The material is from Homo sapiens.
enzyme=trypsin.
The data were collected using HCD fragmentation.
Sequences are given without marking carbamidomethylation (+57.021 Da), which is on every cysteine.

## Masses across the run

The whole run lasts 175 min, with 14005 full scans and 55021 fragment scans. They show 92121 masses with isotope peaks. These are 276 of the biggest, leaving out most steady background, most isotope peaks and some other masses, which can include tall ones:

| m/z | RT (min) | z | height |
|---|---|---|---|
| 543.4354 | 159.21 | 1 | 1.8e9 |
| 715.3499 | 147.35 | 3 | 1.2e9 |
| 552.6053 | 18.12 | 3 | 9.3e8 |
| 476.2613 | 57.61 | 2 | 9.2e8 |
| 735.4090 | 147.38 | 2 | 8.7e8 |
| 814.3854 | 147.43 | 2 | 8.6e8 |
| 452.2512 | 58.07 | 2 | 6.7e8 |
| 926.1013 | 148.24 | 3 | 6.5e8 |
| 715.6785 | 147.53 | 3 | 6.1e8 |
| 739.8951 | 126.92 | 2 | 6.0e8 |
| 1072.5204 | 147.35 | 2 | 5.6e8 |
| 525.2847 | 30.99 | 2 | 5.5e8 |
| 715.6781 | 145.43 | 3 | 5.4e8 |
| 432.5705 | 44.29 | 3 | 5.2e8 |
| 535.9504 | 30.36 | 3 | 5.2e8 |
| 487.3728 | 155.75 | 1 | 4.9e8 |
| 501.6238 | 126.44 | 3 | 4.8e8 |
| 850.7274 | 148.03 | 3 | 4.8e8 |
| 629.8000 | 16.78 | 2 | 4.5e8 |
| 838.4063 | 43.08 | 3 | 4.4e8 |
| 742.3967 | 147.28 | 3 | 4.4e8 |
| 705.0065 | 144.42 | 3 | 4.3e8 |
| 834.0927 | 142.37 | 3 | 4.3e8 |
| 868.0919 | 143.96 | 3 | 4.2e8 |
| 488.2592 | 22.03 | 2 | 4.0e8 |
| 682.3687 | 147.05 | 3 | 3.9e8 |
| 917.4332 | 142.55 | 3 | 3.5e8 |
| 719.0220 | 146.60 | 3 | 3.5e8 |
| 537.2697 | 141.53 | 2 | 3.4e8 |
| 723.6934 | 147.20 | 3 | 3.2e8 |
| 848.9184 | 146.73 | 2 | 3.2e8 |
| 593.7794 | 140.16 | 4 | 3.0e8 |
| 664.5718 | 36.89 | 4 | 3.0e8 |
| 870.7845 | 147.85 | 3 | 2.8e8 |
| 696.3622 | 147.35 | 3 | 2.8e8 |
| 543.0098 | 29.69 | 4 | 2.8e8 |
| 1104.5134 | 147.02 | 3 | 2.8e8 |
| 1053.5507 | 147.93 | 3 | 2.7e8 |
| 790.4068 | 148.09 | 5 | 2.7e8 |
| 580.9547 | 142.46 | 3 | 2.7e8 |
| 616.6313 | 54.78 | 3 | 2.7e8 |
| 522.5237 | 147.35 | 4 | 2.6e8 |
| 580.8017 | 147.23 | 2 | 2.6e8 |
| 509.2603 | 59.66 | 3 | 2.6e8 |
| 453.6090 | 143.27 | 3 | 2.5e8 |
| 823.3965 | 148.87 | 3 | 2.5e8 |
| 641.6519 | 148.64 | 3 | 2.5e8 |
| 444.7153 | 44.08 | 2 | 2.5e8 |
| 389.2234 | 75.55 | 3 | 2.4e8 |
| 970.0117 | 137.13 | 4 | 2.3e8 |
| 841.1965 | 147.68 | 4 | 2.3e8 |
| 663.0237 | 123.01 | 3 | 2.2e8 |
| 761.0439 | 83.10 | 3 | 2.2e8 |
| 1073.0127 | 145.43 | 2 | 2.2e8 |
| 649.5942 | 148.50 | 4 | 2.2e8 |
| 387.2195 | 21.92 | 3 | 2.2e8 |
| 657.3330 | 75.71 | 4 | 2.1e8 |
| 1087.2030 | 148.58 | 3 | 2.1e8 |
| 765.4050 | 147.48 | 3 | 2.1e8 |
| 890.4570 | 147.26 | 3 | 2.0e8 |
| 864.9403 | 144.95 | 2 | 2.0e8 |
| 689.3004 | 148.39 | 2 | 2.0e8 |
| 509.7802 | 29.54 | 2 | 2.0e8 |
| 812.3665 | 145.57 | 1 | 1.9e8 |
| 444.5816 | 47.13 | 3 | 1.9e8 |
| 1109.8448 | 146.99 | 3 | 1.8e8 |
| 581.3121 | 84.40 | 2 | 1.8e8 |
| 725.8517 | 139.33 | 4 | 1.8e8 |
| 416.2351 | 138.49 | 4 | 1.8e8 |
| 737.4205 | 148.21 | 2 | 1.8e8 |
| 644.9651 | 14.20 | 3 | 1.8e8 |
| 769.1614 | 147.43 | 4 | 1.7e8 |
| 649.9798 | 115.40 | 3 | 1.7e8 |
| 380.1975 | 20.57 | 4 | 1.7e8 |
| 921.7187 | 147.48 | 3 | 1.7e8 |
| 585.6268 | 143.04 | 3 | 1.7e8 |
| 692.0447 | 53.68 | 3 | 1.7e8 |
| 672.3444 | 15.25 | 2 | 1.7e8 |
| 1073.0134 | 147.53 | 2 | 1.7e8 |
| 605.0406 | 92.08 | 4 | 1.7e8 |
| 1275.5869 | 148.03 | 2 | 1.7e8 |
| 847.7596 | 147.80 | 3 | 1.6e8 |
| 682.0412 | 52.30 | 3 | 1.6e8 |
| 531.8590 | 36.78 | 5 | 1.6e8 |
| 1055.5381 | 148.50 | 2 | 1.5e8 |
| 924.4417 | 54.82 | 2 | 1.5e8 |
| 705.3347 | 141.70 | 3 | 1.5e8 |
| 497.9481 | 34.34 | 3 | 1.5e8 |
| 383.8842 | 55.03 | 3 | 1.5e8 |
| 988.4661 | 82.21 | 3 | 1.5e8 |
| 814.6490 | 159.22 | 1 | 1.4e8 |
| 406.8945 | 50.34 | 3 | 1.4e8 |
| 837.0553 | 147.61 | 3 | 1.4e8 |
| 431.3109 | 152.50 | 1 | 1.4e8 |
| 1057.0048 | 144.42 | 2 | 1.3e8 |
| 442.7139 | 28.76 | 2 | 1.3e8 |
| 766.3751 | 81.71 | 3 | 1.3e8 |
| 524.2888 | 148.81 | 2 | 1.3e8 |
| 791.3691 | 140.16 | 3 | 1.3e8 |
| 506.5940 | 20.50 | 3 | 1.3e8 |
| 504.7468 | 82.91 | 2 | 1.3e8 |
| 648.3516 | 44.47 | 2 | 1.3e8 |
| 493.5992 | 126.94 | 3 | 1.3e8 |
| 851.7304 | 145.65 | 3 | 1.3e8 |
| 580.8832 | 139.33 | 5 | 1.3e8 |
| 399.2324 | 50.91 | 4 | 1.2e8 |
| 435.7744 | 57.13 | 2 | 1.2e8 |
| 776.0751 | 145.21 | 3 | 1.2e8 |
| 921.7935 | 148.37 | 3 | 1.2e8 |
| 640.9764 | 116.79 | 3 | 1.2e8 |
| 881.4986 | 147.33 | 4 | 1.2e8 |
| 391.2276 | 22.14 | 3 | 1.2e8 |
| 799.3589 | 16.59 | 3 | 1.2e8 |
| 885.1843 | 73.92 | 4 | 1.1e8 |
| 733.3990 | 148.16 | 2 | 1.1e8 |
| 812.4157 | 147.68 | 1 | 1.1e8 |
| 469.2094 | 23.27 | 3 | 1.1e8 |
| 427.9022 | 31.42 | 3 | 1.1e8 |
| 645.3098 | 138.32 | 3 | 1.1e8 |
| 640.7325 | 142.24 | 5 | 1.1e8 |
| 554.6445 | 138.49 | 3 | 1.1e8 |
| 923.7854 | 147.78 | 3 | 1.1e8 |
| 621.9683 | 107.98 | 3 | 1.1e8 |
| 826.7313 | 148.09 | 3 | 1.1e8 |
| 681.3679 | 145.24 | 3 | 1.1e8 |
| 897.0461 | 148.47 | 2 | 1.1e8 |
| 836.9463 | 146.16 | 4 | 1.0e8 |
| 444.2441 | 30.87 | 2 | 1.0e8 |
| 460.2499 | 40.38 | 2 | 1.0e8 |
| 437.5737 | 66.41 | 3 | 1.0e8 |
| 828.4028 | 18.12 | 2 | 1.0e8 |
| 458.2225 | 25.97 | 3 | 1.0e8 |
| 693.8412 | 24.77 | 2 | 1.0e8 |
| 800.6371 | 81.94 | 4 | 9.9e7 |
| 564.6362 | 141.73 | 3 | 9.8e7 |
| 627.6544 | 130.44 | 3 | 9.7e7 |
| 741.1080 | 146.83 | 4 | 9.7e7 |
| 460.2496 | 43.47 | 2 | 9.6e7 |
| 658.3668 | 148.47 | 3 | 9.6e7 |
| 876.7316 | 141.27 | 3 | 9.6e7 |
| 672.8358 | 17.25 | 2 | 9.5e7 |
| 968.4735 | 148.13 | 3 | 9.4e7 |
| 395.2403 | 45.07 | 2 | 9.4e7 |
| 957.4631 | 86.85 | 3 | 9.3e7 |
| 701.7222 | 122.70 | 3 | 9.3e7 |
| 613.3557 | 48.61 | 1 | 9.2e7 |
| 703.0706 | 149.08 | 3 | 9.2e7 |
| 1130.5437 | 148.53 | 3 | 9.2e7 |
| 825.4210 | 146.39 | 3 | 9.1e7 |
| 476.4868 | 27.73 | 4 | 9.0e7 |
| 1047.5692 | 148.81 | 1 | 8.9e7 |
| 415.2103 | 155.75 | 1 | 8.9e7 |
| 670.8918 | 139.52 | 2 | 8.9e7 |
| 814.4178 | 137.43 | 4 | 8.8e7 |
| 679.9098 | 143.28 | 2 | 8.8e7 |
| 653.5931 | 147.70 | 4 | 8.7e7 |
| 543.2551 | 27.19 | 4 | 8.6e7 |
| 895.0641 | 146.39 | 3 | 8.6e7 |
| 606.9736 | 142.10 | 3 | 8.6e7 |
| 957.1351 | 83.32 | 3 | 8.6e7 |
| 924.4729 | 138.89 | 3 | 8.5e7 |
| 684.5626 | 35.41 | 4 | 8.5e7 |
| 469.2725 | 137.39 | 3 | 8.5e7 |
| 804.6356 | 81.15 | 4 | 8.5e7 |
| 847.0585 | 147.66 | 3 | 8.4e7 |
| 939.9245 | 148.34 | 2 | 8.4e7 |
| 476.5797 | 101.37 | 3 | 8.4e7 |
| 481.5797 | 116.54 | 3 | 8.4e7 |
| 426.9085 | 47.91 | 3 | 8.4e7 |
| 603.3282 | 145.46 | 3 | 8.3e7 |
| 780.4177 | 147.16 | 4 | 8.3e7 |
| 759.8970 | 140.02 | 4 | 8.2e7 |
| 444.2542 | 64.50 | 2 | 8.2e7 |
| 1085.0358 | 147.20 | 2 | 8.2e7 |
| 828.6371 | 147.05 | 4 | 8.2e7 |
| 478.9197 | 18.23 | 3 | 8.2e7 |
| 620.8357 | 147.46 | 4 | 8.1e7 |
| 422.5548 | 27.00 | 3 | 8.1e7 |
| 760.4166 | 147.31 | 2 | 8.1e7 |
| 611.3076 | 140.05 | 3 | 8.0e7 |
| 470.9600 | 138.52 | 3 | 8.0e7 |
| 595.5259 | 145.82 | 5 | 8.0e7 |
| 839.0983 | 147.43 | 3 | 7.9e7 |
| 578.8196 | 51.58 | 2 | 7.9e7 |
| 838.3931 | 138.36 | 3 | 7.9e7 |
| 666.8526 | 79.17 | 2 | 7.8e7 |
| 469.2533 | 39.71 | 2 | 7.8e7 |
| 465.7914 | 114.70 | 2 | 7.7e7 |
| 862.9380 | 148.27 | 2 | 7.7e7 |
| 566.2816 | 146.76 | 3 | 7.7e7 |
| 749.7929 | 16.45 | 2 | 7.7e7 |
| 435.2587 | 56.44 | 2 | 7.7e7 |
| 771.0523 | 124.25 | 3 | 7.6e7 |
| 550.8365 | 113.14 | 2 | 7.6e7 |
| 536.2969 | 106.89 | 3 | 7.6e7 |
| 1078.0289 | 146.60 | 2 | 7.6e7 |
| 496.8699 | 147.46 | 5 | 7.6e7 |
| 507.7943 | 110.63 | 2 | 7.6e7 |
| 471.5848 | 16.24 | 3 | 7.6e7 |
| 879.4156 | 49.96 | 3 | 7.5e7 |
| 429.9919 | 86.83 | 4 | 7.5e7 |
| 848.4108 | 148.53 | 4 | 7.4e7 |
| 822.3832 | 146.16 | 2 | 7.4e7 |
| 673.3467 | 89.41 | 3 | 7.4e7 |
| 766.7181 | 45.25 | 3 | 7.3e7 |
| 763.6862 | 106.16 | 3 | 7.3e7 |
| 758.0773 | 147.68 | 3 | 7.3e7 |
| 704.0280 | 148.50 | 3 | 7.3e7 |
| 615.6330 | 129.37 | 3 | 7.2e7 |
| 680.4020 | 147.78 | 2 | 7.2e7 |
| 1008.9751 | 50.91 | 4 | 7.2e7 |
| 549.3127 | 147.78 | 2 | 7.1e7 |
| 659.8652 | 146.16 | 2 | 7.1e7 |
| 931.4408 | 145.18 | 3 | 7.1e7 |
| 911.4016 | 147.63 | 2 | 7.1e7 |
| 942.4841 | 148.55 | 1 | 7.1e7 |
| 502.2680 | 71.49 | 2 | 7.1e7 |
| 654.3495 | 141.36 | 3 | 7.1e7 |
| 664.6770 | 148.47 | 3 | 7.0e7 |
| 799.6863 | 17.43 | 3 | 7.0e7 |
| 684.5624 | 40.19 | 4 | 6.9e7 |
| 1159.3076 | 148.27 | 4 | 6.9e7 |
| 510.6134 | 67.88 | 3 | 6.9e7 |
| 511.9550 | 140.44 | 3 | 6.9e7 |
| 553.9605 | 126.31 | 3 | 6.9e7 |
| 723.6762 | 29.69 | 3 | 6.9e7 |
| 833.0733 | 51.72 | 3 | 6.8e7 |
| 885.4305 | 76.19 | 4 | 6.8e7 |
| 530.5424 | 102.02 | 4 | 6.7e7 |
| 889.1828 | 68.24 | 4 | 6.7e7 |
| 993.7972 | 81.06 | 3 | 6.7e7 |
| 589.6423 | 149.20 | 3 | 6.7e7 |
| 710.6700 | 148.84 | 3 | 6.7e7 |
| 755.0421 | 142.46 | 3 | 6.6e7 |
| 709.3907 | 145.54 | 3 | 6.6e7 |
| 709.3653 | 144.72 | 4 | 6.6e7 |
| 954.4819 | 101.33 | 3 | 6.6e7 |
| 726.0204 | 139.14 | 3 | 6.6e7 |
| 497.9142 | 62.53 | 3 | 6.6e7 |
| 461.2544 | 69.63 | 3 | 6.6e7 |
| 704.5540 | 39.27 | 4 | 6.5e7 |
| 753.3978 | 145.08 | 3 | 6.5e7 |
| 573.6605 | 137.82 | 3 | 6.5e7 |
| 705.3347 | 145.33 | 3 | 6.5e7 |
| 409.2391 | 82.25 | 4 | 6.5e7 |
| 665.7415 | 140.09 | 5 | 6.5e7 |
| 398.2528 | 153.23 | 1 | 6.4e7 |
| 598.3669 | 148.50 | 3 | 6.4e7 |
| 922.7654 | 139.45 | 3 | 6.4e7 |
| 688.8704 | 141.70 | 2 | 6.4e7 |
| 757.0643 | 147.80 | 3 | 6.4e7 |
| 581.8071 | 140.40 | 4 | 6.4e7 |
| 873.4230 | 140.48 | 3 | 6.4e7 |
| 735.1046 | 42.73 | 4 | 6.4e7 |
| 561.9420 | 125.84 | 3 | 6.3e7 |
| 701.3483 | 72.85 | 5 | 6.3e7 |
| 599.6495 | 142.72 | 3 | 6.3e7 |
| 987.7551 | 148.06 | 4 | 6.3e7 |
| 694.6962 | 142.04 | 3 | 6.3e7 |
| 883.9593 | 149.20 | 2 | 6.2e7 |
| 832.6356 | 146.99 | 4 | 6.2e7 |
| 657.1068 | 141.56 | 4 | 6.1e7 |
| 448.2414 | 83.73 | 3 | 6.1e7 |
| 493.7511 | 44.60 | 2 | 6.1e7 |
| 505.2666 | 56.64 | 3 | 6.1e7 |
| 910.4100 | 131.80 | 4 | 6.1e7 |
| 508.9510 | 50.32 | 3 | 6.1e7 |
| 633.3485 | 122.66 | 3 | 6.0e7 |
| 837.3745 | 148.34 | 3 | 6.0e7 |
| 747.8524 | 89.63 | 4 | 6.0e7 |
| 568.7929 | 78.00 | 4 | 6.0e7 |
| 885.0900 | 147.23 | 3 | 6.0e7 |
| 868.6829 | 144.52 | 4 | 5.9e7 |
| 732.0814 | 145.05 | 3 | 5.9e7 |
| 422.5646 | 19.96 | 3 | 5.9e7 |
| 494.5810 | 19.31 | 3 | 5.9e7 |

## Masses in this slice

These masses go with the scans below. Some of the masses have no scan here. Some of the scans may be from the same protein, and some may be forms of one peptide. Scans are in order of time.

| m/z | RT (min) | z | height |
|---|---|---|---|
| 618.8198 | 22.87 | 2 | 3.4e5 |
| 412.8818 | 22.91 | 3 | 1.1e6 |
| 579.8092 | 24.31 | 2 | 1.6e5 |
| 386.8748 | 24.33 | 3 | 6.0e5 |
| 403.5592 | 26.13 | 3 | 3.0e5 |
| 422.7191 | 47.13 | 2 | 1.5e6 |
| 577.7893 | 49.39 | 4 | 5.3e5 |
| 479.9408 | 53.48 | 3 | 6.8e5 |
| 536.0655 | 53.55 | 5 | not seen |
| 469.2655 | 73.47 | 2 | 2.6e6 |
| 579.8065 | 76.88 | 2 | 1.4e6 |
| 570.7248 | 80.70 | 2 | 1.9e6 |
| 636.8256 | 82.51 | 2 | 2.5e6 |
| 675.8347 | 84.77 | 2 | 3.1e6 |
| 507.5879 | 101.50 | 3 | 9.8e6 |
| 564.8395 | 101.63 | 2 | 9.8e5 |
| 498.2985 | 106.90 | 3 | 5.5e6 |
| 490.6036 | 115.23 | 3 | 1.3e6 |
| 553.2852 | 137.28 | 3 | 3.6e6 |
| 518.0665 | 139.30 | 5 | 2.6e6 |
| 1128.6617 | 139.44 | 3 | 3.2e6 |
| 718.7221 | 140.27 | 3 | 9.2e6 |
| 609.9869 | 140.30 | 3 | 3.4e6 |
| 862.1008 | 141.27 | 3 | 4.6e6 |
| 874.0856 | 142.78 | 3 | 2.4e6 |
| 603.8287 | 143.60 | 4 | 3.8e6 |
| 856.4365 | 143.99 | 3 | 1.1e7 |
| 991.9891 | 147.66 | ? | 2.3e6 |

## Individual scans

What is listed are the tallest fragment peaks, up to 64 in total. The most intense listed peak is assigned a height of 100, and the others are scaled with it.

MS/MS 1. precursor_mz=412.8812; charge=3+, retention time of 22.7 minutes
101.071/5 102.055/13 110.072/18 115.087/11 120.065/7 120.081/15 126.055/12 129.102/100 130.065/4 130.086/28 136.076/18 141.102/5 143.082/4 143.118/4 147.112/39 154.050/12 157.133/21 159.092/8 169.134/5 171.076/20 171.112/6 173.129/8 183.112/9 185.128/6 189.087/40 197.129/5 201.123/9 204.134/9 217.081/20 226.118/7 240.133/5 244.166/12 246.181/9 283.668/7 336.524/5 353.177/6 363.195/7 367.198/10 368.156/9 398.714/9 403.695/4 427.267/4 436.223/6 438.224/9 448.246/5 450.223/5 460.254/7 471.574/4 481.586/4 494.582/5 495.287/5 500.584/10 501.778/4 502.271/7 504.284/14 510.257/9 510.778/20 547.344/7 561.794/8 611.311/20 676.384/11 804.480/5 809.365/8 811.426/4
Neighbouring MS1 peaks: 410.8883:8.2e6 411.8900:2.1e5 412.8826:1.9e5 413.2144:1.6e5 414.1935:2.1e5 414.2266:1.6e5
Interpreted peaks:
y1 147.11
y2 246.18
y5 547.34
y6 676.38
y7 804.48
y8 2+ 460.25
y9 2+ 510.78
b2 217.08
y1-H2O 129.10
y1-NH3 130.09
y9-H2O 2+ 501.78
y9-NH3 2+ 502.27
a2 189.09
imm. E 102.06
Assignment: SETDKETSLVK - 0.99
Source protein: Centrosomal protein of 170 kDa (CEP170, Q5SW79)

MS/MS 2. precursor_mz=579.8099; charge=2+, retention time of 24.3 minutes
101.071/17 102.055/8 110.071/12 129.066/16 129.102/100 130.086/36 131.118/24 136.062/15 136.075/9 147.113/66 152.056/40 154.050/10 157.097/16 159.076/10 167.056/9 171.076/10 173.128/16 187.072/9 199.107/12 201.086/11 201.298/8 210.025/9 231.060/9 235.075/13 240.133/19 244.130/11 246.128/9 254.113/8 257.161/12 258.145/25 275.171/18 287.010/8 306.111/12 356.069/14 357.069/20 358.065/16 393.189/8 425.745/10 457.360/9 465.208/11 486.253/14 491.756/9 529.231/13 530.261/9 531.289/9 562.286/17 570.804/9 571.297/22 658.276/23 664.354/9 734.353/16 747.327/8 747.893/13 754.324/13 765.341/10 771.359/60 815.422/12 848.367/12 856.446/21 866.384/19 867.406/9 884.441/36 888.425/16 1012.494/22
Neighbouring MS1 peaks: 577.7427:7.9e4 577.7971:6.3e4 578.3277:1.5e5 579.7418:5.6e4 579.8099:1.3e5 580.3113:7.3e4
Interpreted peaks:
y1 147.11
y2 275.17
b4 529.23
b5 658.28
b6 771.36
b7 884.44
b8 1012.49
y1-H2O 129.10
y1-NH3 130.09
y2-H2O 257.16
y2-NH3 258.15
y7-H2O 856.45
b6-NH3 754.32
b7-NH3 867.41
a1 101.07
precursor-H2O 2+ 570.80
precursor-NH3 2+ 571.30
imm. E 102.06
Assignment: QREDELIQK - 0.98
Source protein: bMERB domain-containing protein 1 (BMERB1, Q96MC5)

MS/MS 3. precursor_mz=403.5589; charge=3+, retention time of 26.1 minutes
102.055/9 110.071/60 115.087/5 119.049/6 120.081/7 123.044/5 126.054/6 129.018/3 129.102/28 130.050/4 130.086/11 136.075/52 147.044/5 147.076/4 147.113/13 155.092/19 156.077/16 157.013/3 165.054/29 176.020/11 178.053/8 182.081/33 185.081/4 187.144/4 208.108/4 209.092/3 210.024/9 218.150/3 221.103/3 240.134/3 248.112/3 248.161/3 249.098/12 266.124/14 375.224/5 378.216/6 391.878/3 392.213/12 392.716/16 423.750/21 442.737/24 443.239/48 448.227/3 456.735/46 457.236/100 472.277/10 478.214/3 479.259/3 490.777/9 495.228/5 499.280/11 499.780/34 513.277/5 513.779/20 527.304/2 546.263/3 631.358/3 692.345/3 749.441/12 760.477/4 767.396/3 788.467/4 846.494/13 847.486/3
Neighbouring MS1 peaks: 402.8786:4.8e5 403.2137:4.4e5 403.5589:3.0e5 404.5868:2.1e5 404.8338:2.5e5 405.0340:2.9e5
Interpreted peaks:
y1 156.08
y6 749.44
y6 2+ 375.22
y7 846.49
y7 2+ 423.75
y8 2+ 472.28
b2 266.12
b9 2+ 527.30
b2-H2O 248.11
b2-NH3 249.10
imm. H 110.07
Assignment: HQPPPIRNLH - 0.70
Source protein: Dihydropyrimidinase-related protein 1 (CRMP1, Q14194), if the peptide is right

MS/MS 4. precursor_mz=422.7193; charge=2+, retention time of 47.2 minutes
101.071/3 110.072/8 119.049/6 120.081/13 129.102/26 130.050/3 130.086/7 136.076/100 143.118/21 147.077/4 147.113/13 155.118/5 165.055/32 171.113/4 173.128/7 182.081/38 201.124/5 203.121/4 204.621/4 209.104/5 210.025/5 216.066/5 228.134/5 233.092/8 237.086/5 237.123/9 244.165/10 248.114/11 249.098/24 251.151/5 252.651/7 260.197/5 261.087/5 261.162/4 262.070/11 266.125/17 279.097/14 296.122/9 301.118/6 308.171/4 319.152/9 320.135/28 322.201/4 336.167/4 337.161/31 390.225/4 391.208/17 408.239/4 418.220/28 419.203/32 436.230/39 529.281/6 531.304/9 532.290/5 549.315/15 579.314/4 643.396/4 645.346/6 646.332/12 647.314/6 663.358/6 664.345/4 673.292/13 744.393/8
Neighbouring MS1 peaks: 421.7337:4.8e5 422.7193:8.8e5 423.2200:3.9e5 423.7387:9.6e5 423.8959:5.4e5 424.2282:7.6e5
Interpreted peaks:
y1 182.08
y2 296.12
y5 579.31
b2 266.13
b3 337.16
b4 436.23
b5 549.32
b6 663.36
y2-NH3 279.10
b2-H2O 248.11
b2-NH3 249.10
b3-H2O 319.15
b3-NH3 320.14
b4-H2O 418.22
b4-NH3 419.20
b5-H2O 531.30
b5-NH3 532.29
b6-H2O 645.35
b6-NH3 646.33
a1 101.07
a4 408.24
internal AV-CO 143.12
internal AV 171.11
internal HA 209.10
internal IN 228.13
internal HAV 308.17
imm. H 110.07
imm. Y 136.08
Assignment: QHAVINY - 0.98
Source protein: Centrosomal protein of 170 kDa (CEP170, Q5SW79) (or a close relative)

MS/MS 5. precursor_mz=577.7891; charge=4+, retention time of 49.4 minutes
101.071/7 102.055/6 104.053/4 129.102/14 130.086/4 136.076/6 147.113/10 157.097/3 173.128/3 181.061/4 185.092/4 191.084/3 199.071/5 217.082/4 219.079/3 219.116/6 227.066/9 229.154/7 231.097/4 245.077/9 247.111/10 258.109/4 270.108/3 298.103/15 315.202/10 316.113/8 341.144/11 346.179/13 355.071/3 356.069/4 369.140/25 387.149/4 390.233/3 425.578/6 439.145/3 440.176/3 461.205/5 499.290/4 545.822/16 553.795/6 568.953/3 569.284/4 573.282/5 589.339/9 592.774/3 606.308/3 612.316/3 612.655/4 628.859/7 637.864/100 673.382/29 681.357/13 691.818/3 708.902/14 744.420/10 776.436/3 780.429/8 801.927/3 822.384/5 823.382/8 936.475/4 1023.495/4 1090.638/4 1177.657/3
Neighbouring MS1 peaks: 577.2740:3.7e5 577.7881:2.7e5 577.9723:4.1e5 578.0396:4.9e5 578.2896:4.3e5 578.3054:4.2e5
Interpreted peaks:
y1 147.11
y3 390.23
y5 681.36
y6 780.43
y9 2+ 553.80
y15 3+ 612.32
y1-H2O 129.10
y1-NH3 130.09
b2-NH3 227.07
b10-H2O 2+ 592.77
b12-H2O 2+ 691.82
a1 101.07
precursor-H2O 4+ 573.28
imm. E 102.06
imm. Y 136.08
y15 3+ M+1 612.66
Assignment: QDTELQEKETPTQVYQKDK - 0.90
Source protein: Centrosomal protein of 170 kDa (CEP170, Q5SW79)

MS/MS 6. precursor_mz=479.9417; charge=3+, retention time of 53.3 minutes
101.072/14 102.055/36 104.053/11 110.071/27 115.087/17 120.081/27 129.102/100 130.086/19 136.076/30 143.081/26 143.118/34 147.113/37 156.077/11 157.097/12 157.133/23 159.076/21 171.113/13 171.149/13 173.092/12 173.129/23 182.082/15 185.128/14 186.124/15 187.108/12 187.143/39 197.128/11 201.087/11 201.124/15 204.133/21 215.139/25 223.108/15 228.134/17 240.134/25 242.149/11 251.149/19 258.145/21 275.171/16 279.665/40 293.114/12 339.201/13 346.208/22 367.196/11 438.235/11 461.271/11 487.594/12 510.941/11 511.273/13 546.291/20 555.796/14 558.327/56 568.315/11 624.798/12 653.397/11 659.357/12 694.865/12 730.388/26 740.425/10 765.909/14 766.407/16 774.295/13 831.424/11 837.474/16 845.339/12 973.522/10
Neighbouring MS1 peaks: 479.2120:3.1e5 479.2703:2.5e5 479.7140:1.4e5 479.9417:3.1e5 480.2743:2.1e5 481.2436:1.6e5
Interpreted peaks:
y1 147.11
y4 461.27
y5 558.33
y5 2+ 279.67
y10 973.52
y11 2+ 555.80
b2 215.14
y1-H2O 129.10
y1-NH3 130.09
y2-H2O 258.15
b2-H2O 197.13
a2 187.14
imm. E 102.06
imm. H 110.07
Assignment: TLLHLGSSAPGKEK - 0.90
Source protein: Centrosomal protein of 170 kDa (CEP170, Q5SW79)

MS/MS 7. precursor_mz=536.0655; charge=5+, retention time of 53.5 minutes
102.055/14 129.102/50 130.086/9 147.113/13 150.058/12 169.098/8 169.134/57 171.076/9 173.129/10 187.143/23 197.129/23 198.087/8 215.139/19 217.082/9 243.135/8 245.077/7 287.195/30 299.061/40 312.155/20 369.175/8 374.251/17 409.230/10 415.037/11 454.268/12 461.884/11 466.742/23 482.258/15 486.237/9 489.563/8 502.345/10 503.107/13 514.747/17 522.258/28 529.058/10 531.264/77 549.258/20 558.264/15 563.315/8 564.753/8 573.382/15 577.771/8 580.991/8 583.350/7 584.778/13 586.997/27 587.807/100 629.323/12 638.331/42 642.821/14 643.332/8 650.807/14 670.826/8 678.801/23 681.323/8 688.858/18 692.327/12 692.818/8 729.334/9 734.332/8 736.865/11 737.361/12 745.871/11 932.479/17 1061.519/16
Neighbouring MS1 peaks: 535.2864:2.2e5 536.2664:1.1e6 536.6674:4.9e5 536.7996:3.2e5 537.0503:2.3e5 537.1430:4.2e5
Interpreted peaks: no assignments
Assignment: no reliable match

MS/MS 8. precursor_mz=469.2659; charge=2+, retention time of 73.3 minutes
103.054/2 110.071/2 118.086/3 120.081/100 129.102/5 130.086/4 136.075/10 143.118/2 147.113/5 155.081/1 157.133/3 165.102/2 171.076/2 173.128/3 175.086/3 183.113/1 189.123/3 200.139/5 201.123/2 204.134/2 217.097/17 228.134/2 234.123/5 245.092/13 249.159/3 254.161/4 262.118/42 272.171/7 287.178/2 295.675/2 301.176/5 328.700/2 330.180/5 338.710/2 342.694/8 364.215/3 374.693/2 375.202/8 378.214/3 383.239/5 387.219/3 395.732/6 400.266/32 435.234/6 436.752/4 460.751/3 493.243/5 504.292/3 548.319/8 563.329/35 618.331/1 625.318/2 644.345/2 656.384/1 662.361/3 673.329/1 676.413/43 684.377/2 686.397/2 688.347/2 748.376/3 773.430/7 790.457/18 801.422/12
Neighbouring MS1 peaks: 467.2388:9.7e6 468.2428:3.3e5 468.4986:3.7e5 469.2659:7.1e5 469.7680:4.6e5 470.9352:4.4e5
Interpreted peaks:
y1 147.11
y3 400.27
y4 563.33
y5 676.41
y5 2+ 338.71
y6 790.46
y6 2+ 395.73
b2 262.12
b3 375.20
y1-H2O 129.10
y1-NH3 130.09
y3-NH3 383.24
y6-NH3 773.43
y6-NH3 2+ 387.22
b2-NH3 245.09
a2 234.12
precursor-NH3 2+ 460.75
internal NL-CO 200.14
internal NL 228.13
internal PR 254.16
imm. F 120.08
imm. Y 136.08
Assignment: FNLYPRK - 0.98
Source protein: Dihydropyrimidinase-related protein 1 (CRMP1, Q14194) (or a close relative)

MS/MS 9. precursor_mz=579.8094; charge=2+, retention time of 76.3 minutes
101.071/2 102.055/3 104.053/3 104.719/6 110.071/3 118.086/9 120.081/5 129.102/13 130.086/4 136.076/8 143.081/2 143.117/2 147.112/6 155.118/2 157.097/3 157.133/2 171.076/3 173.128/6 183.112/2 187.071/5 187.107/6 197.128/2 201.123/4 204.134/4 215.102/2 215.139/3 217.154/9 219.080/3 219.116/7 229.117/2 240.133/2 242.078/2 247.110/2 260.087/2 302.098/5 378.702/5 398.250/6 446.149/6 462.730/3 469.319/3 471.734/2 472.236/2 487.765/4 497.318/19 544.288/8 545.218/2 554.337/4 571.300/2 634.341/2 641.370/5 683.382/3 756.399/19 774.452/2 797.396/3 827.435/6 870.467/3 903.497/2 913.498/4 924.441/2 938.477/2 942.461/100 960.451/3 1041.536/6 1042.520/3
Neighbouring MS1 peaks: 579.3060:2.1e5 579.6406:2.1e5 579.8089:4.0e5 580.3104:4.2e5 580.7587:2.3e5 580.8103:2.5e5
Interpreted peaks:
y1 118.09
y2 217.15
b4 398.25
b5 497.32
b6 554.34
b7 641.37
b8 756.40
b8 2+ 378.70
b9 827.44
b10 942.46
b10 2+ 471.73
b11 1041.54
b10-H2O 2+ 462.73
precursor-NH3 2+ 571.30
internal VG-CO 129.10
internal VG 157.10
internal DA 187.07
internal DV-CO 187.11
internal DV 215.10
internal GSD-H2O 242.08
internal GSD 260.09
internal DAD 302.10
b10 2+ M+1 472.24
Assignment: GRIAVGSDADVV - 0.99
Source protein: Dihydropyrimidinase-related protein 1 (CRMP1, Q14194)

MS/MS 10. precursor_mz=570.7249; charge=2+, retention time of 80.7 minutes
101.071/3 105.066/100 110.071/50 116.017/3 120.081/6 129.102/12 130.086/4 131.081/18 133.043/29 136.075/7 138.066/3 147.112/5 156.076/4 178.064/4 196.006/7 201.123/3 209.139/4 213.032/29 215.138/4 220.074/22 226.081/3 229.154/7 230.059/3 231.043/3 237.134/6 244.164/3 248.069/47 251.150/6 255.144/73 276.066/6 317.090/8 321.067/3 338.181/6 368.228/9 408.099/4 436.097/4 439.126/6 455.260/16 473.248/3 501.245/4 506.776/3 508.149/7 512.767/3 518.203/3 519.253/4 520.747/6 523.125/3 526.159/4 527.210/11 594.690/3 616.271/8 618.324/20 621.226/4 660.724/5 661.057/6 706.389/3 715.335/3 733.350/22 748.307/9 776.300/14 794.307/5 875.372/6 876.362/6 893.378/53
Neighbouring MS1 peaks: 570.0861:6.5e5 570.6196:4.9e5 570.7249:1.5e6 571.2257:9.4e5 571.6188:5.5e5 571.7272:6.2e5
Interpreted peaks:
y2 255.14
y3 368.23
y4 455.26
y5 618.32
y6 733.35
y7 893.38
y8 2+ 527.21
b2 248.07
b3 408.10
b4 523.13
y2-H2O 237.13
y6-H2O 715.34
y7-H2O 875.37
y8-H2O 2+ 518.20
b2-H2O 230.06
a2 220.07
internal SL 201.12
internal LH 251.15
internal CD 276.07
internal CC 321.07
internal SLH 338.18
internal CCD 436.10
internal CDY 439.13
internal YSLH 501.25
internal CDYS 526.16
imm. H 110.07
imm. C(cam) 133.04
imm. Y 136.08
Assignment: SCCDYSLHV - 0.99
Source protein: Dihydropyrimidinase-related protein 1 (CRMP1, Q14194) (or a close relative)

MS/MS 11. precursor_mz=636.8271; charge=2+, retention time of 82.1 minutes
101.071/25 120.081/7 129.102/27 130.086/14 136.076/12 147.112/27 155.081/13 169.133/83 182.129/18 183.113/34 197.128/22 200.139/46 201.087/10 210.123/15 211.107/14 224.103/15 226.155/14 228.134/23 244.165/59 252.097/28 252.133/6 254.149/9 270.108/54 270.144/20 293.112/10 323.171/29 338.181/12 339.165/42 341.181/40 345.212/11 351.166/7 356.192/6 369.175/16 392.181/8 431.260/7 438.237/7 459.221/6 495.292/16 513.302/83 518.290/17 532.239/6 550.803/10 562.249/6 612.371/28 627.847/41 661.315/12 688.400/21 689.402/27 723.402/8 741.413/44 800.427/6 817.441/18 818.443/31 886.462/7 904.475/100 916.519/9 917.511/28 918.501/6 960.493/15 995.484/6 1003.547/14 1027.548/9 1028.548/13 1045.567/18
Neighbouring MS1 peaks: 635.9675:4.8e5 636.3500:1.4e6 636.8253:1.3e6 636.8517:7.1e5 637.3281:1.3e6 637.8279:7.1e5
Interpreted peaks:
y1 147.11
y2 244.17
y3 345.21
y5 513.30
y6 612.37
y7 741.41
y8 904.48
y9 1003.55
y10 2+ 550.80
b3 270.11
b4 369.18
b5 532.24
y1-H2O 129.10
y1-NH3 130.09
y2-H2O 226.16
y5-H2O 495.29
y7-H2O 723.40
y8-H2O 886.46
b3-H2O 252.10
b4-H2O 351.17
a4 341.18
internal PAT-H2O 252.13
internal GPV 254.15
internal PAT 270.14
internal VYE 392.18
imm. Y 136.08
Assignment: DGPVYEVPATPK - 0.99
Source protein: Dihydropyrimidinase-related protein 1 (CRMP1, Q14194)

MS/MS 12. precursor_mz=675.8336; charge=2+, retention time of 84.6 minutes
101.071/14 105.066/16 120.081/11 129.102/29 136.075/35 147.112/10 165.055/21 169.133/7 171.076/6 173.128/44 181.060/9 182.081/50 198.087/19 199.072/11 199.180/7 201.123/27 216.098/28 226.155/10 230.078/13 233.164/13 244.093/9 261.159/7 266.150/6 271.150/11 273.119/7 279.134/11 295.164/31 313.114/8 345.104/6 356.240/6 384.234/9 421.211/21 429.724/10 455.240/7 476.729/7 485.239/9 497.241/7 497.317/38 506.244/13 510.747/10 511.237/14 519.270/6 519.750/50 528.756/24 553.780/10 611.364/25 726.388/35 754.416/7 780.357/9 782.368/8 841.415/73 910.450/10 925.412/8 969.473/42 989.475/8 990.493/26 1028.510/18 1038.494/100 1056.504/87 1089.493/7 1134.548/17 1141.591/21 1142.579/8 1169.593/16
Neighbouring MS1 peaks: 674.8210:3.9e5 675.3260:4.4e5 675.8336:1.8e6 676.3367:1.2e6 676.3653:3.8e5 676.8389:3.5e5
Interpreted peaks:
y1 182.08
y2 295.16
b3 271.15
b4 384.23
b5 497.32
b6 611.36
b7 726.39
b8 841.42
b8 2+ 421.21
b9 969.47
b9 2+ 485.24
b10 1056.50
b10 2+ 528.76
b11 1169.59
b9-NH3 2+ 476.73
b10-H2O 1038.49
b10-H2O 2+ 519.75
a4 356.24
a10 1028.51
a11 1141.59
internal SL-CO 173.13
internal QS-H2O 198.09
internal SL 201.12
internal QS 216.10
internal ND 230.08
internal DQ 244.09
internal NDD 345.10
imm. Q 101.07
imm. Y 136.08
Assignment: GGRIINDDQSLY - 0.99
Source protein: Dihydropyrimidinase-related protein 1 (CRMP1, Q14194)

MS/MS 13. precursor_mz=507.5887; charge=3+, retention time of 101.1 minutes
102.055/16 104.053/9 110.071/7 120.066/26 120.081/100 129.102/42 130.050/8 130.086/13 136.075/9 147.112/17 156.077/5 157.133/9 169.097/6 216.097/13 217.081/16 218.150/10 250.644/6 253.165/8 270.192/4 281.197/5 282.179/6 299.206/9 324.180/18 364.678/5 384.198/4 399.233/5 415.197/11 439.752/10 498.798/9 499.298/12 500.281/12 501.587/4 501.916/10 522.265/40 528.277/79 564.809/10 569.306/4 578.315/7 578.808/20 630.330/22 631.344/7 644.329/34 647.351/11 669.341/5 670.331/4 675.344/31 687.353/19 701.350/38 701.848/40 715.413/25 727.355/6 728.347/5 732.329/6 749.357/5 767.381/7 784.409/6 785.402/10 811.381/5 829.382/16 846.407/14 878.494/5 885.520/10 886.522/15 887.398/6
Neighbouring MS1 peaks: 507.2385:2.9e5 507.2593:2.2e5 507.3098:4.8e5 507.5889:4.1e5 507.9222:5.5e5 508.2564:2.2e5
Interpreted peaks: no assignments
Assignment: no reliable match

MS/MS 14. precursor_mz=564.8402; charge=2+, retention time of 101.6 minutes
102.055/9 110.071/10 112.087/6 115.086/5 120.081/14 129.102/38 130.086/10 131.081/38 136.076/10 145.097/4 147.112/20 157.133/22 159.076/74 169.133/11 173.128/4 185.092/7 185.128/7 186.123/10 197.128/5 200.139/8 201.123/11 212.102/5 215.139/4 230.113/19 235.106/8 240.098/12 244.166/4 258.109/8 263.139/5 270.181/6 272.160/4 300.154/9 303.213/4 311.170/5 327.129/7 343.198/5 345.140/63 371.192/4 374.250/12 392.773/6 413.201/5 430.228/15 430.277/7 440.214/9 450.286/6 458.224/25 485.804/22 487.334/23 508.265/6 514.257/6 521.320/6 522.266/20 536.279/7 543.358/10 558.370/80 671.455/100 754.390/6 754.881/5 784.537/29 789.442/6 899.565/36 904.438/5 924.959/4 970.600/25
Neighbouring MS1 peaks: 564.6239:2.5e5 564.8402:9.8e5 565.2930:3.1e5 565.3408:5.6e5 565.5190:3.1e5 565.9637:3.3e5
Interpreted peaks:
y1 147.11
y2 303.21
y3 374.25
y4 487.33
y5 558.37
y6 671.46
y7 784.54
y7 2+ 392.77
y8 899.57
y8 2+ 450.29
y9 970.60
y9 2+ 485.80
y10 2+ 521.32
b2 159.08
b3 230.11
b4 345.14
b5 458.22
y1-H2O 129.10
y1-NH3 130.09
b3-H2O 212.10
b4-H2O 327.13
b5-H2O 440.21
a2 131.08
a5 430.23
internal IA-CO 157.13
internal IA 185.13
internal AAD 258.11
internal ADI 300.15
internal AADI 371.19
imm. R-NH3 112.09
Assignment: SAADIIALARK - 0.99
Source protein: Dihydropyrimidinase-related protein 1 (CRMP1, Q14194)

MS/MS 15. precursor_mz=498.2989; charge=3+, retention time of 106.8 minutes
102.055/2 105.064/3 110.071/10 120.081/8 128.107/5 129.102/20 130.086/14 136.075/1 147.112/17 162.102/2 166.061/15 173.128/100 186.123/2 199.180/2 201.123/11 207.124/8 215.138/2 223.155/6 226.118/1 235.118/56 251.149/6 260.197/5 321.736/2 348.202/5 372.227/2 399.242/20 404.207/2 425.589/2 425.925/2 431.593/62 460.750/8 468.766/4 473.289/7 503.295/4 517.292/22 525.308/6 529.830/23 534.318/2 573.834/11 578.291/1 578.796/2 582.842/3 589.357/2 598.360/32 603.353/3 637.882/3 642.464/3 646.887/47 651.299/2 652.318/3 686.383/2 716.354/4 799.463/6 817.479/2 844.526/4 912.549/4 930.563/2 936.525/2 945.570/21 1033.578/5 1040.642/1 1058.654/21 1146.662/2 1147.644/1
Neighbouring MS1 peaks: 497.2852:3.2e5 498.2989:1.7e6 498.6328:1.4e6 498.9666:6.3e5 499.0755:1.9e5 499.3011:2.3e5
Interpreted peaks:
y1 147.11
y2 260.20
y5 642.46
y5 2+ 321.74
y7 844.53
y8 945.57
y8 2+ 473.29
y9 1058.65
y9 2+ 529.83
y10 2+ 598.36
y10 3+ 399.24
y11 2+ 646.89
y11 3+ 431.59
b2 201.12
y1-H2O 129.10
y1-NH3 130.09
y9-H2O 1040.64
y10-H2O 2+ 589.36
y11-H2O 2+ 637.88
a2 173.13
internal PH-CO 207.12
internal IT 215.14
internal HI-CO 223.16
internal PH 235.12
internal HI 251.15
internal IPH 348.20
imm. H 110.07
Assignment: SIPHITSDRLLIK - 0.99
Source protein: Dihydropyrimidinase-related protein 1 (CRMP1, Q14194)

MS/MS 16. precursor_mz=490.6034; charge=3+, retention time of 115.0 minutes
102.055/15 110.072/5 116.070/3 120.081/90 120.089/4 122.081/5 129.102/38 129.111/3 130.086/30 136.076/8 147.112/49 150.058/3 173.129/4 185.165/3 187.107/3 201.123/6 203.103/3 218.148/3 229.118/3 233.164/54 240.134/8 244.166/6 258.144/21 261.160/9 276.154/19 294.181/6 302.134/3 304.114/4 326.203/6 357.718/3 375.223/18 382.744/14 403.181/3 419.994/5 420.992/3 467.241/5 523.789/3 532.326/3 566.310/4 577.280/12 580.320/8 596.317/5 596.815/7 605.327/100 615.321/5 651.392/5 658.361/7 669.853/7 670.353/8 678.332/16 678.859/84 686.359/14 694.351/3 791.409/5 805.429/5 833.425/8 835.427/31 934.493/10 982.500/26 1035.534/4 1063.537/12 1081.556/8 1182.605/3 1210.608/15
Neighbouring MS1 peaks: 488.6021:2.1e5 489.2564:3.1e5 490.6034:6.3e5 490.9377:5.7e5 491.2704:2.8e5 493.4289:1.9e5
Interpreted peaks:
y1 147.11
y2 276.15
y3 375.22
y5 577.28
y6 678.33
y7 791.41
y9 2+ 523.79
y10 2+ 605.33
y11 2+ 678.86
b2 261.16
b4 580.32
y1-H2O 129.10
y1-NH3 130.09
y2-H2O 258.14
y10-H2O 2+ 596.32
y10-NH3 2+ 596.82
y11-H2O 2+ 669.85
y11-NH3 2+ 670.35
a2 233.16
internal VE-CO 201.12
internal VE 229.12
internal SDV 302.13
internal TSD 304.11
internal TSDV 403.18
internal FYR 467.24
internal YRVL 532.33
internal FYRV 566.31
imm. E 102.06
imm. F 120.08
imm. Y 136.08
Assignment: LFYRVLTSDVEK - 0.99
Source protein: NADP-dependent malic enzyme, mitochondrial (ME3, Q16798)

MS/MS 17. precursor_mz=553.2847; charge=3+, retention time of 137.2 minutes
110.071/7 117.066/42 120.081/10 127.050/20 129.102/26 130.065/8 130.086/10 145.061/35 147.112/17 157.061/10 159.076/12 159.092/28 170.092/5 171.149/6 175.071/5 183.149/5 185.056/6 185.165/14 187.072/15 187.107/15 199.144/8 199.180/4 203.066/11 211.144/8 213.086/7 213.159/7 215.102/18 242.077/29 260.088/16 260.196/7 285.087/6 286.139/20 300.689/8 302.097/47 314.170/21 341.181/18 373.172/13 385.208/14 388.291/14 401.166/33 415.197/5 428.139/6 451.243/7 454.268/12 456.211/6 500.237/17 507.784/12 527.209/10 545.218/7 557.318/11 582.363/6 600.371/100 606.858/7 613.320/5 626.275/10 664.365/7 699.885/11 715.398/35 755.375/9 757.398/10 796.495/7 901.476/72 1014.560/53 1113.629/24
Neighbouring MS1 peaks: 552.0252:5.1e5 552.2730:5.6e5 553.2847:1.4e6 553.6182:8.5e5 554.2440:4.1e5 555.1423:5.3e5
Interpreted peaks:
y1 147.11
y2 260.20
y3 388.29
y5 600.37
y5 2+ 300.69
y6 715.40
y7 901.48
y7 2+ 451.24
y8 1014.56
y8 2+ 507.78
y9 1113.63
y9 2+ 557.32
y10 2+ 606.86
y11 2+ 664.37
y12 2+ 699.89
y13 2+ 757.40
b2 145.06
b3 260.09
b6 545.22
y1-H2O 129.10
y1-NH3 130.09
y5-H2O 582.36
b2-H2O 127.05
b3-H2O 242.08
b5-H2O 428.14
b6-H2O 527.21
b7-H2O 626.28
a2 117.07
internal DA-CO 159.08
internal VV-CO 171.15
internal SD-CO 175.07
internal SD-H2O 185.06
internal VI-CO 185.17
internal DA 187.07
internal DV-CO 187.11
internal VV 199.14
internal SD 203.07
internal DP 213.09
internal VI 213.16
internal DV 215.10
internal ADV 286.14
internal DAD 302.10
internal DVV 314.17
internal PDK 341.18
internal ADVV 385.21
internal DADV 401.17
internal IWD 415.20
internal PDKL 454.27
internal DPDK 456.21
imm. W 159.09
Assignment: GSDADVVIWDPDKLK - 0.99
Source protein: Dihydropyrimidinase-related protein 1 (CRMP1, Q14194)

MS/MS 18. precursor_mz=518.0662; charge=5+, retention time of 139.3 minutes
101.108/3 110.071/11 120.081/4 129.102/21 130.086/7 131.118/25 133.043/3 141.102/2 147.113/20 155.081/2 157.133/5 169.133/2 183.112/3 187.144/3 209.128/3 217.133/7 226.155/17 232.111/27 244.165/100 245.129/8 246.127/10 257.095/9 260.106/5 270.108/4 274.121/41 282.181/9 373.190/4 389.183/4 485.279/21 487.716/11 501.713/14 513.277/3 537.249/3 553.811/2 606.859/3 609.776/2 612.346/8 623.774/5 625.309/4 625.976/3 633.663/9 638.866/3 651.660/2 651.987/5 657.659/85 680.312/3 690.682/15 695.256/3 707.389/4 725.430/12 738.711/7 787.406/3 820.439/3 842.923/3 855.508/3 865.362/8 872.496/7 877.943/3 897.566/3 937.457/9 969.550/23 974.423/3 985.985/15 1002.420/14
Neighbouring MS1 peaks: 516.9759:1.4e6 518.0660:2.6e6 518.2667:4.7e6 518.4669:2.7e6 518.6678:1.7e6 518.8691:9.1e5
Interpreted peaks:
y1 147.11
y2 244.17
y7 855.51
y10 2+ 606.86
y19 3+ 738.71
b2 274.12
b3 373.19
y1-H2O 129.10
y1-NH3 130.09
y2-H2O 226.16
a2 246.13
internal PGD 270.11
internal QIRD 513.28
internal PGDQCH 695.26
imm. K 101.11
imm. H 110.07
imm. F 120.08
imm. C(cam) 133.04
Assignment: LCVPGDQCHGLHPFIVQIRDPK - 0.90
Source protein: Peroxisomal acyl-coenzyme A oxidase 3 (ACOX3, O15254)

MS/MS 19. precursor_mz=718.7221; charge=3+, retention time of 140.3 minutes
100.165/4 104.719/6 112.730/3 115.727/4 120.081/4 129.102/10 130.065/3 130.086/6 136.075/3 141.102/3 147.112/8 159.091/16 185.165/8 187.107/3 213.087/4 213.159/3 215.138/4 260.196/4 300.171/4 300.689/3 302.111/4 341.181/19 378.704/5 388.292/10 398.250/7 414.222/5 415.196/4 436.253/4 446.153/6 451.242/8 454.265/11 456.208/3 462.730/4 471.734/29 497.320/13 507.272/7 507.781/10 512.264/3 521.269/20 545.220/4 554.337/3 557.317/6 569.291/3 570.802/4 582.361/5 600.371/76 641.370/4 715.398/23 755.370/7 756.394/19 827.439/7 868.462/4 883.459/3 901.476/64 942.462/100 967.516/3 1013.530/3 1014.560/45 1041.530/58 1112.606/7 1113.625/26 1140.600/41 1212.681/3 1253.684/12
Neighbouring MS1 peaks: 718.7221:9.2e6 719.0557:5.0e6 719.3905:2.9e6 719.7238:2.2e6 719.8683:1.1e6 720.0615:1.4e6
Against scan 17, the neutral mass is about 496.31 Da heavier. Shared peaks include scan 17's y5 2+, y6, y7, y7 2+, y8, y8 2+, y9 and y9 2+. Shifted by that mass: scan 17's b2 to 641.37 (b7 here), b3 to 756.39 (b8 here), b6 to 1041.53 (b11 here).
Interpreted peaks:
y1 147.11
y2 260.20
y3 388.29
y5 600.37
y5 2+ 300.69
y6 715.40
y7 901.48
y7 2+ 451.24
y8 1014.56
y8 2+ 507.78
y9 1113.63
y9 2+ 557.32
b4 398.25
b5 497.32
b6 554.34
b7 641.37
b8 756.39
b8 2+ 378.70
b9 827.44
b9 2+ 414.22
b10 942.46
b10 2+ 471.73
b11 1041.53
b11 2+ 521.27
b12 1140.60
b12 2+ 570.80
b13 1253.68
y1-H2O 129.10
y1-NH3 130.09
y5-H2O 582.36
y7-H2O 883.46
b10-H2O 2+ 462.73
b11-H2O 2+ 512.26
a11 1013.53
a12 1112.61
internal VI-CO 185.17
internal DP 213.09
internal VI 213.16
internal IW 300.17
internal WD 302.11
internal PDK 341.18
internal IWD 415.20
internal PDKL 454.27
internal DPDK 456.21
imm. W 159.09
Assignment: GRIAVGSDADVVIWDPDKLK - 0.99
Source protein: Dihydropyrimidinase-related protein 1 (CRMP1, Q14194)

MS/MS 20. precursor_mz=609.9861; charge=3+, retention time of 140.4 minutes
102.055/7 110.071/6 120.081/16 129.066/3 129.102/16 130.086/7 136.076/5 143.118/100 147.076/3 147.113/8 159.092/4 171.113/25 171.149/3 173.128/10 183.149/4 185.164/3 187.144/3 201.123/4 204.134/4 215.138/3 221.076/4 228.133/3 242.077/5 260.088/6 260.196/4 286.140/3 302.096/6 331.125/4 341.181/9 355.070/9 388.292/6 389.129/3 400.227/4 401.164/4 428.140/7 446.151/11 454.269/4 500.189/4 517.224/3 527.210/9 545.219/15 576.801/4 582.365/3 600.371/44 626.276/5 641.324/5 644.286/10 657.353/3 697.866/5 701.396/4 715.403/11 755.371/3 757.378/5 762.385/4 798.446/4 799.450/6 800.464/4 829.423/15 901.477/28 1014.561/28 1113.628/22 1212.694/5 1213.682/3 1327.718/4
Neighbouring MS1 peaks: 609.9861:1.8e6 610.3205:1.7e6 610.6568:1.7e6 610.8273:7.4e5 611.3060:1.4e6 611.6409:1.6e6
Relative to scan 17, this peptide measures about 170.10 Da heavier. Recurring here: scan 17's y1, y2, y3, y5, y6, y7, y8 and y9.
Interpreted peaks:
y1 147.11
y2 260.20
y3 388.29
y5 600.37
y6 715.40
y7 901.48
y8 1014.56
y9 1113.63
y10 1212.69
y11 1327.72
y15 2+ 829.42
b2 171.11
b3 228.13
y1-H2O 129.10
y1-NH3 130.09
y5-H2O 582.37
a2 143.12
internal GSD-H2O 242.08
internal GSD 260.09
internal ADV 286.14
internal DAD 302.10
internal GSDA 331.13
internal PDK 341.18
internal SDAD 389.13
internal DADV 401.16
internal PDKL 454.27
imm. W 159.09
Assignment: AVGSDADVVIWDPDKLK - 0.99
Source protein: Dihydropyrimidinase-related protein 1 (CRMP1, Q14194)

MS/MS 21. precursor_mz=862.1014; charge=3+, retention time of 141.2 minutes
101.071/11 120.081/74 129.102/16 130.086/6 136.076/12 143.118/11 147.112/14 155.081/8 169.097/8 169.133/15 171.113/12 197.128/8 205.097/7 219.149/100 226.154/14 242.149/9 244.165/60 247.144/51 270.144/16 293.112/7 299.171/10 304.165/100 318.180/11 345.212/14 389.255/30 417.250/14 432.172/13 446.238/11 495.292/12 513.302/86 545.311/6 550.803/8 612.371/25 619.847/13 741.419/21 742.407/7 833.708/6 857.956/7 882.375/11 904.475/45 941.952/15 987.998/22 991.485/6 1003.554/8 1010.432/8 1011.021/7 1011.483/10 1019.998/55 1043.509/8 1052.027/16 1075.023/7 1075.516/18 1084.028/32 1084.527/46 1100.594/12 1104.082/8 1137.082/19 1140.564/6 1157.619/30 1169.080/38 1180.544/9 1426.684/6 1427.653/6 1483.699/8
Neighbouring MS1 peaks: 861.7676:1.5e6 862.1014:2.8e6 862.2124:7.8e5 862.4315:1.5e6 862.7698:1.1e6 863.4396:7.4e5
Interpreted peaks:
y1 147.11
y2 244.17
y3 345.21
y5 513.30
y6 612.37
y7 741.42
y8 904.48
y9 1003.55
y10 1100.59
y10 2+ 550.80
y11 1157.62
y17 2+ 941.95
y18 2+ 991.49
y19 2+ 1020.00
y20 2+ 1084.03
y21 2+ 1140.56
y22 2+ 1169.08
b2 247.14
b3 304.17
b4 417.25
b5 545.31
b13 1426.68
b14 1483.70
b20 2+ 1084.53
y1-H2O 129.10
y1-NH3 130.09
y2-H2O 226.15
y5-H2O 495.29
y19-CH4SO 2+ 988.00
y19-NH3 2+ 1011.48
y20-CH4SO 2+ 1052.03
y20-H2O 2+ 1075.02
y22-CH4SO 2+ 1137.08
b20-H2O 2+ 1075.52
a2 219.15
a4 389.26
internal GL-CO 143.12
internal GP 155.08
internal PA 169.10
internal PV-CO 169.13
internal GL 171.11
internal PV 197.13
internal FG 205.10
internal LQ 242.15
internal PAT 270.14
internal YE 293.11
internal GLQ 299.17
internal FGL 318.18
internal FGLQ 446.24
imm. Q 101.07
imm. F 120.08
imm. Y 136.08
Assignment: VFGLQGVSRGM(+15.99)YDGPVYEVPATPK as its M+1 isotope - 0.99
Source protein: Dihydropyrimidinase-related protein 1 (CRMP1, Q14194)

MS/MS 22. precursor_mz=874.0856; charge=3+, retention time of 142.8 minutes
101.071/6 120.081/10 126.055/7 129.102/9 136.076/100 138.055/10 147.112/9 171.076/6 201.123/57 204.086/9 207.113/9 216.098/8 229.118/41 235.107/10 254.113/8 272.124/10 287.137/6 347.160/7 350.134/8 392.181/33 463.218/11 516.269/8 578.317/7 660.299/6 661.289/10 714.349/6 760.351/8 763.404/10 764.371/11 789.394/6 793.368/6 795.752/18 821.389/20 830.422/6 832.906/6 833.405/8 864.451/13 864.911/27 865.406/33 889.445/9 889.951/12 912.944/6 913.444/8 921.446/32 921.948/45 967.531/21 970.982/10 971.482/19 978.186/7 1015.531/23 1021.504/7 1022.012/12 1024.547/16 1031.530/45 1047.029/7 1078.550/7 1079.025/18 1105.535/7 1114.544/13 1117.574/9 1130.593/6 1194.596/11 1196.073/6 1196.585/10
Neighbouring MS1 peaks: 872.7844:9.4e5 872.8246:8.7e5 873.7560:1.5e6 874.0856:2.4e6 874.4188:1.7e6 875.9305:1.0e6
Interpreted peaks:
y1 147.11
y6 764.37
y9 1031.53
y9 2+ 516.27
y10 1194.60
b2 229.12
b3 392.18
b4 463.22
y1-H2O 129.10
y9-CH4SO 967.53
y10-CH4SO 1130.59
b6-H2O 660.30
b6-NH3 661.29
b7-NH3 760.35
a2 201.12
internal ANT 287.14
imm. Q 101.07
imm. Y 136.08
Assignment: DLYANTVLSGGSTM(+15.99)YPGIADRM(+15.99)QK - 0.90
Source protein: Beta-actin-like protein 2 (ACTBL2, Q562R1)

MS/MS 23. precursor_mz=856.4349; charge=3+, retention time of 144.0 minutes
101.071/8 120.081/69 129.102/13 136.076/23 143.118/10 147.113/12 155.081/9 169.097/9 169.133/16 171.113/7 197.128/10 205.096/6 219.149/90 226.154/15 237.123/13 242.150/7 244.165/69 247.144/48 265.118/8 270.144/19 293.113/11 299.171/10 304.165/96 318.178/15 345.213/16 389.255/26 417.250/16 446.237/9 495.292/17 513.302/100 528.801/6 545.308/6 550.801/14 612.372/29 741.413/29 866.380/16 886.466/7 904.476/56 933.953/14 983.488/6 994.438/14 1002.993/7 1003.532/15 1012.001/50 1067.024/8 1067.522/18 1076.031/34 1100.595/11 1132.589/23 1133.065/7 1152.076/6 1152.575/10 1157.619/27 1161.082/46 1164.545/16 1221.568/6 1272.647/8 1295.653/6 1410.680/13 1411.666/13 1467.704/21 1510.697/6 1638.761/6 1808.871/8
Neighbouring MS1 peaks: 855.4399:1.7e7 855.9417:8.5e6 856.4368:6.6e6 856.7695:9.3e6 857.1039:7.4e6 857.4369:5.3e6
Compared with scan 11, the neutral mass is about 1294.64 Da heavier. The peaks in common include scan 11's y1, y2, y3, y5, y6, y7, y8 and y10 2+.
Interpreted peaks:
y1 147.11
y2 244.17
y3 345.21
y5 513.30
y6 612.37
y7 741.41
y8 904.48
y10 1100.60
y10 2+ 550.80
y11 1157.62
y12 1272.65
y17 2+ 933.95
y18 2+ 983.49
y19 2+ 1012.00
y20 2+ 1076.03
y22 2+ 1161.08
b2 247.14
b3 304.17
b4 417.25
b5 545.31
b11 1132.59
b12 1295.65
b13 1410.68
b14 1467.70
y1-H2O 129.10
y2-H2O 226.15
y5-H2O 495.29
y8-H2O 886.47
y19-H2O 2+ 1002.99
y20-H2O 2+ 1067.02
y22-H2O 2+ 1152.08
y22-NH3 2+ 1152.58
b17-H2O 1808.87
b20-H2O 2+ 1067.52
a2 219.15
a4 389.26
internal GL-CO 143.12
internal GP 155.08
internal PA 169.10
internal PV-CO 169.13
internal GL 171.11
internal PV 197.13
internal FG 205.10
internal LQ 242.15
internal YE-CO 265.12
internal PAT 270.14
internal YE 293.11
internal GLQ 299.17
internal FGL 318.18
internal FGLQ 446.24
imm. Q 101.07
imm. F 120.08
imm. Y 136.08
Assignment: VFGLQGVSRGMYDGPVYEVPATPK - 0.99
Source protein: Dihydropyrimidinase-related protein 1 (CRMP1, Q14194)

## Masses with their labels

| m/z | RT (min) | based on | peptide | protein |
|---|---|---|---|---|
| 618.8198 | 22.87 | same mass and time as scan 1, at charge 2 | SETDKETSLVK | CEP170 |
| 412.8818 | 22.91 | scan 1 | SETDKETSLVK | CEP170 |
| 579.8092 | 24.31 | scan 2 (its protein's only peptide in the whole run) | QREDELIQK | BMERB1 (rests on one peptide) |
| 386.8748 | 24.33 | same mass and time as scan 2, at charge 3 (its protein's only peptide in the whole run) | QREDELIQK | BMERB1 (rests on one peptide) |
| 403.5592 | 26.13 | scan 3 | HQPPPIRNLH (uncertain) | CRMP1, if the peptide is right |
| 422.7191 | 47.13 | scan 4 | QHAVINY | CEP170 (or a close relative) |
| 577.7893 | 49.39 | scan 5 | QDTELQEKETPTQVYQKDK | CEP170 |
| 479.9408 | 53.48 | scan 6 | TLLHLGSSAPGKEK | CEP170 |
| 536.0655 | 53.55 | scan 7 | not assigned | - |
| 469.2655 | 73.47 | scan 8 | FNLYPRK | CRMP1 (or a close relative) |
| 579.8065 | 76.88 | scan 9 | GRIAVGSDADVV | CRMP1 |
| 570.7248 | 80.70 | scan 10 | SCCDYSLHV | CRMP1 (or a close relative) |
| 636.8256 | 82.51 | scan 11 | DGPVYEVPATPK | CRMP1 |
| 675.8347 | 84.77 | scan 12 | GGRIINDDQSLY | CRMP1 |
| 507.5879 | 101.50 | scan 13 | not assigned | - |
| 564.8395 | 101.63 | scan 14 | SAADIIALARK | CRMP1 |
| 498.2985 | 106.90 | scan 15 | SIPHITSDRLLIK | CRMP1 |
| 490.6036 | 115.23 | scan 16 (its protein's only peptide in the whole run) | LFYRVLTSDVEK | ME3 (rests on one peptide) |
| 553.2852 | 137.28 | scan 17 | GSDADVVIWDPDKLK | CRMP1 |
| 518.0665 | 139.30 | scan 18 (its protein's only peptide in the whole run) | LCVPGDQCHGLHPFIVQIRDPK | ACOX3 (rests on one peptide) |
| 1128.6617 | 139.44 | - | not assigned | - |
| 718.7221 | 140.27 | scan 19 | GRIAVGSDADVVIWDPDKLK | CRMP1 |
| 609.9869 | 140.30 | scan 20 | AVGSDADVVIWDPDKLK | CRMP1 |
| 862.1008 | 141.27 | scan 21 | VFGLQGVSRGM(+15.99)YDGPVYEVPATPK as its M+1 isotope | CRMP1 |
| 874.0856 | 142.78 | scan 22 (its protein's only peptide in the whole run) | DLYANTVLSGGSTM(+15.99)YPGIADRM(+15.99)QK | ACTBL2 (rests on one peptide) |
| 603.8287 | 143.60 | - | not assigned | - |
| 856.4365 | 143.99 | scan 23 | VFGLQGVSRGMYDGPVYEVPATPK | CRMP1 |
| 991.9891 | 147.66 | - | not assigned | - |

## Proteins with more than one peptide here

- Scans 1, 4, 5 and 6: 4 peptides of Centrosomal protein of 170 kDa (CEP170, Q5SW79). These scans cover residues 42-48, 673-691 and 718-742 of its 1584 residues. 1 of the peptides could also come from a close relative.
- Scans 8, 9, 10, 11, 12, 14, 15, 17, 19, 20, 21 and 23: 11 peptides of Dihydropyrimidinase-related protein 1 (CRMP1, Q14194). These scans cover residues 8-32, 131-139, 259-269, 392-418 and 488-511 of its 572 residues. 2 of the peptides could also come from a close relative. Scan 3 may belong here too.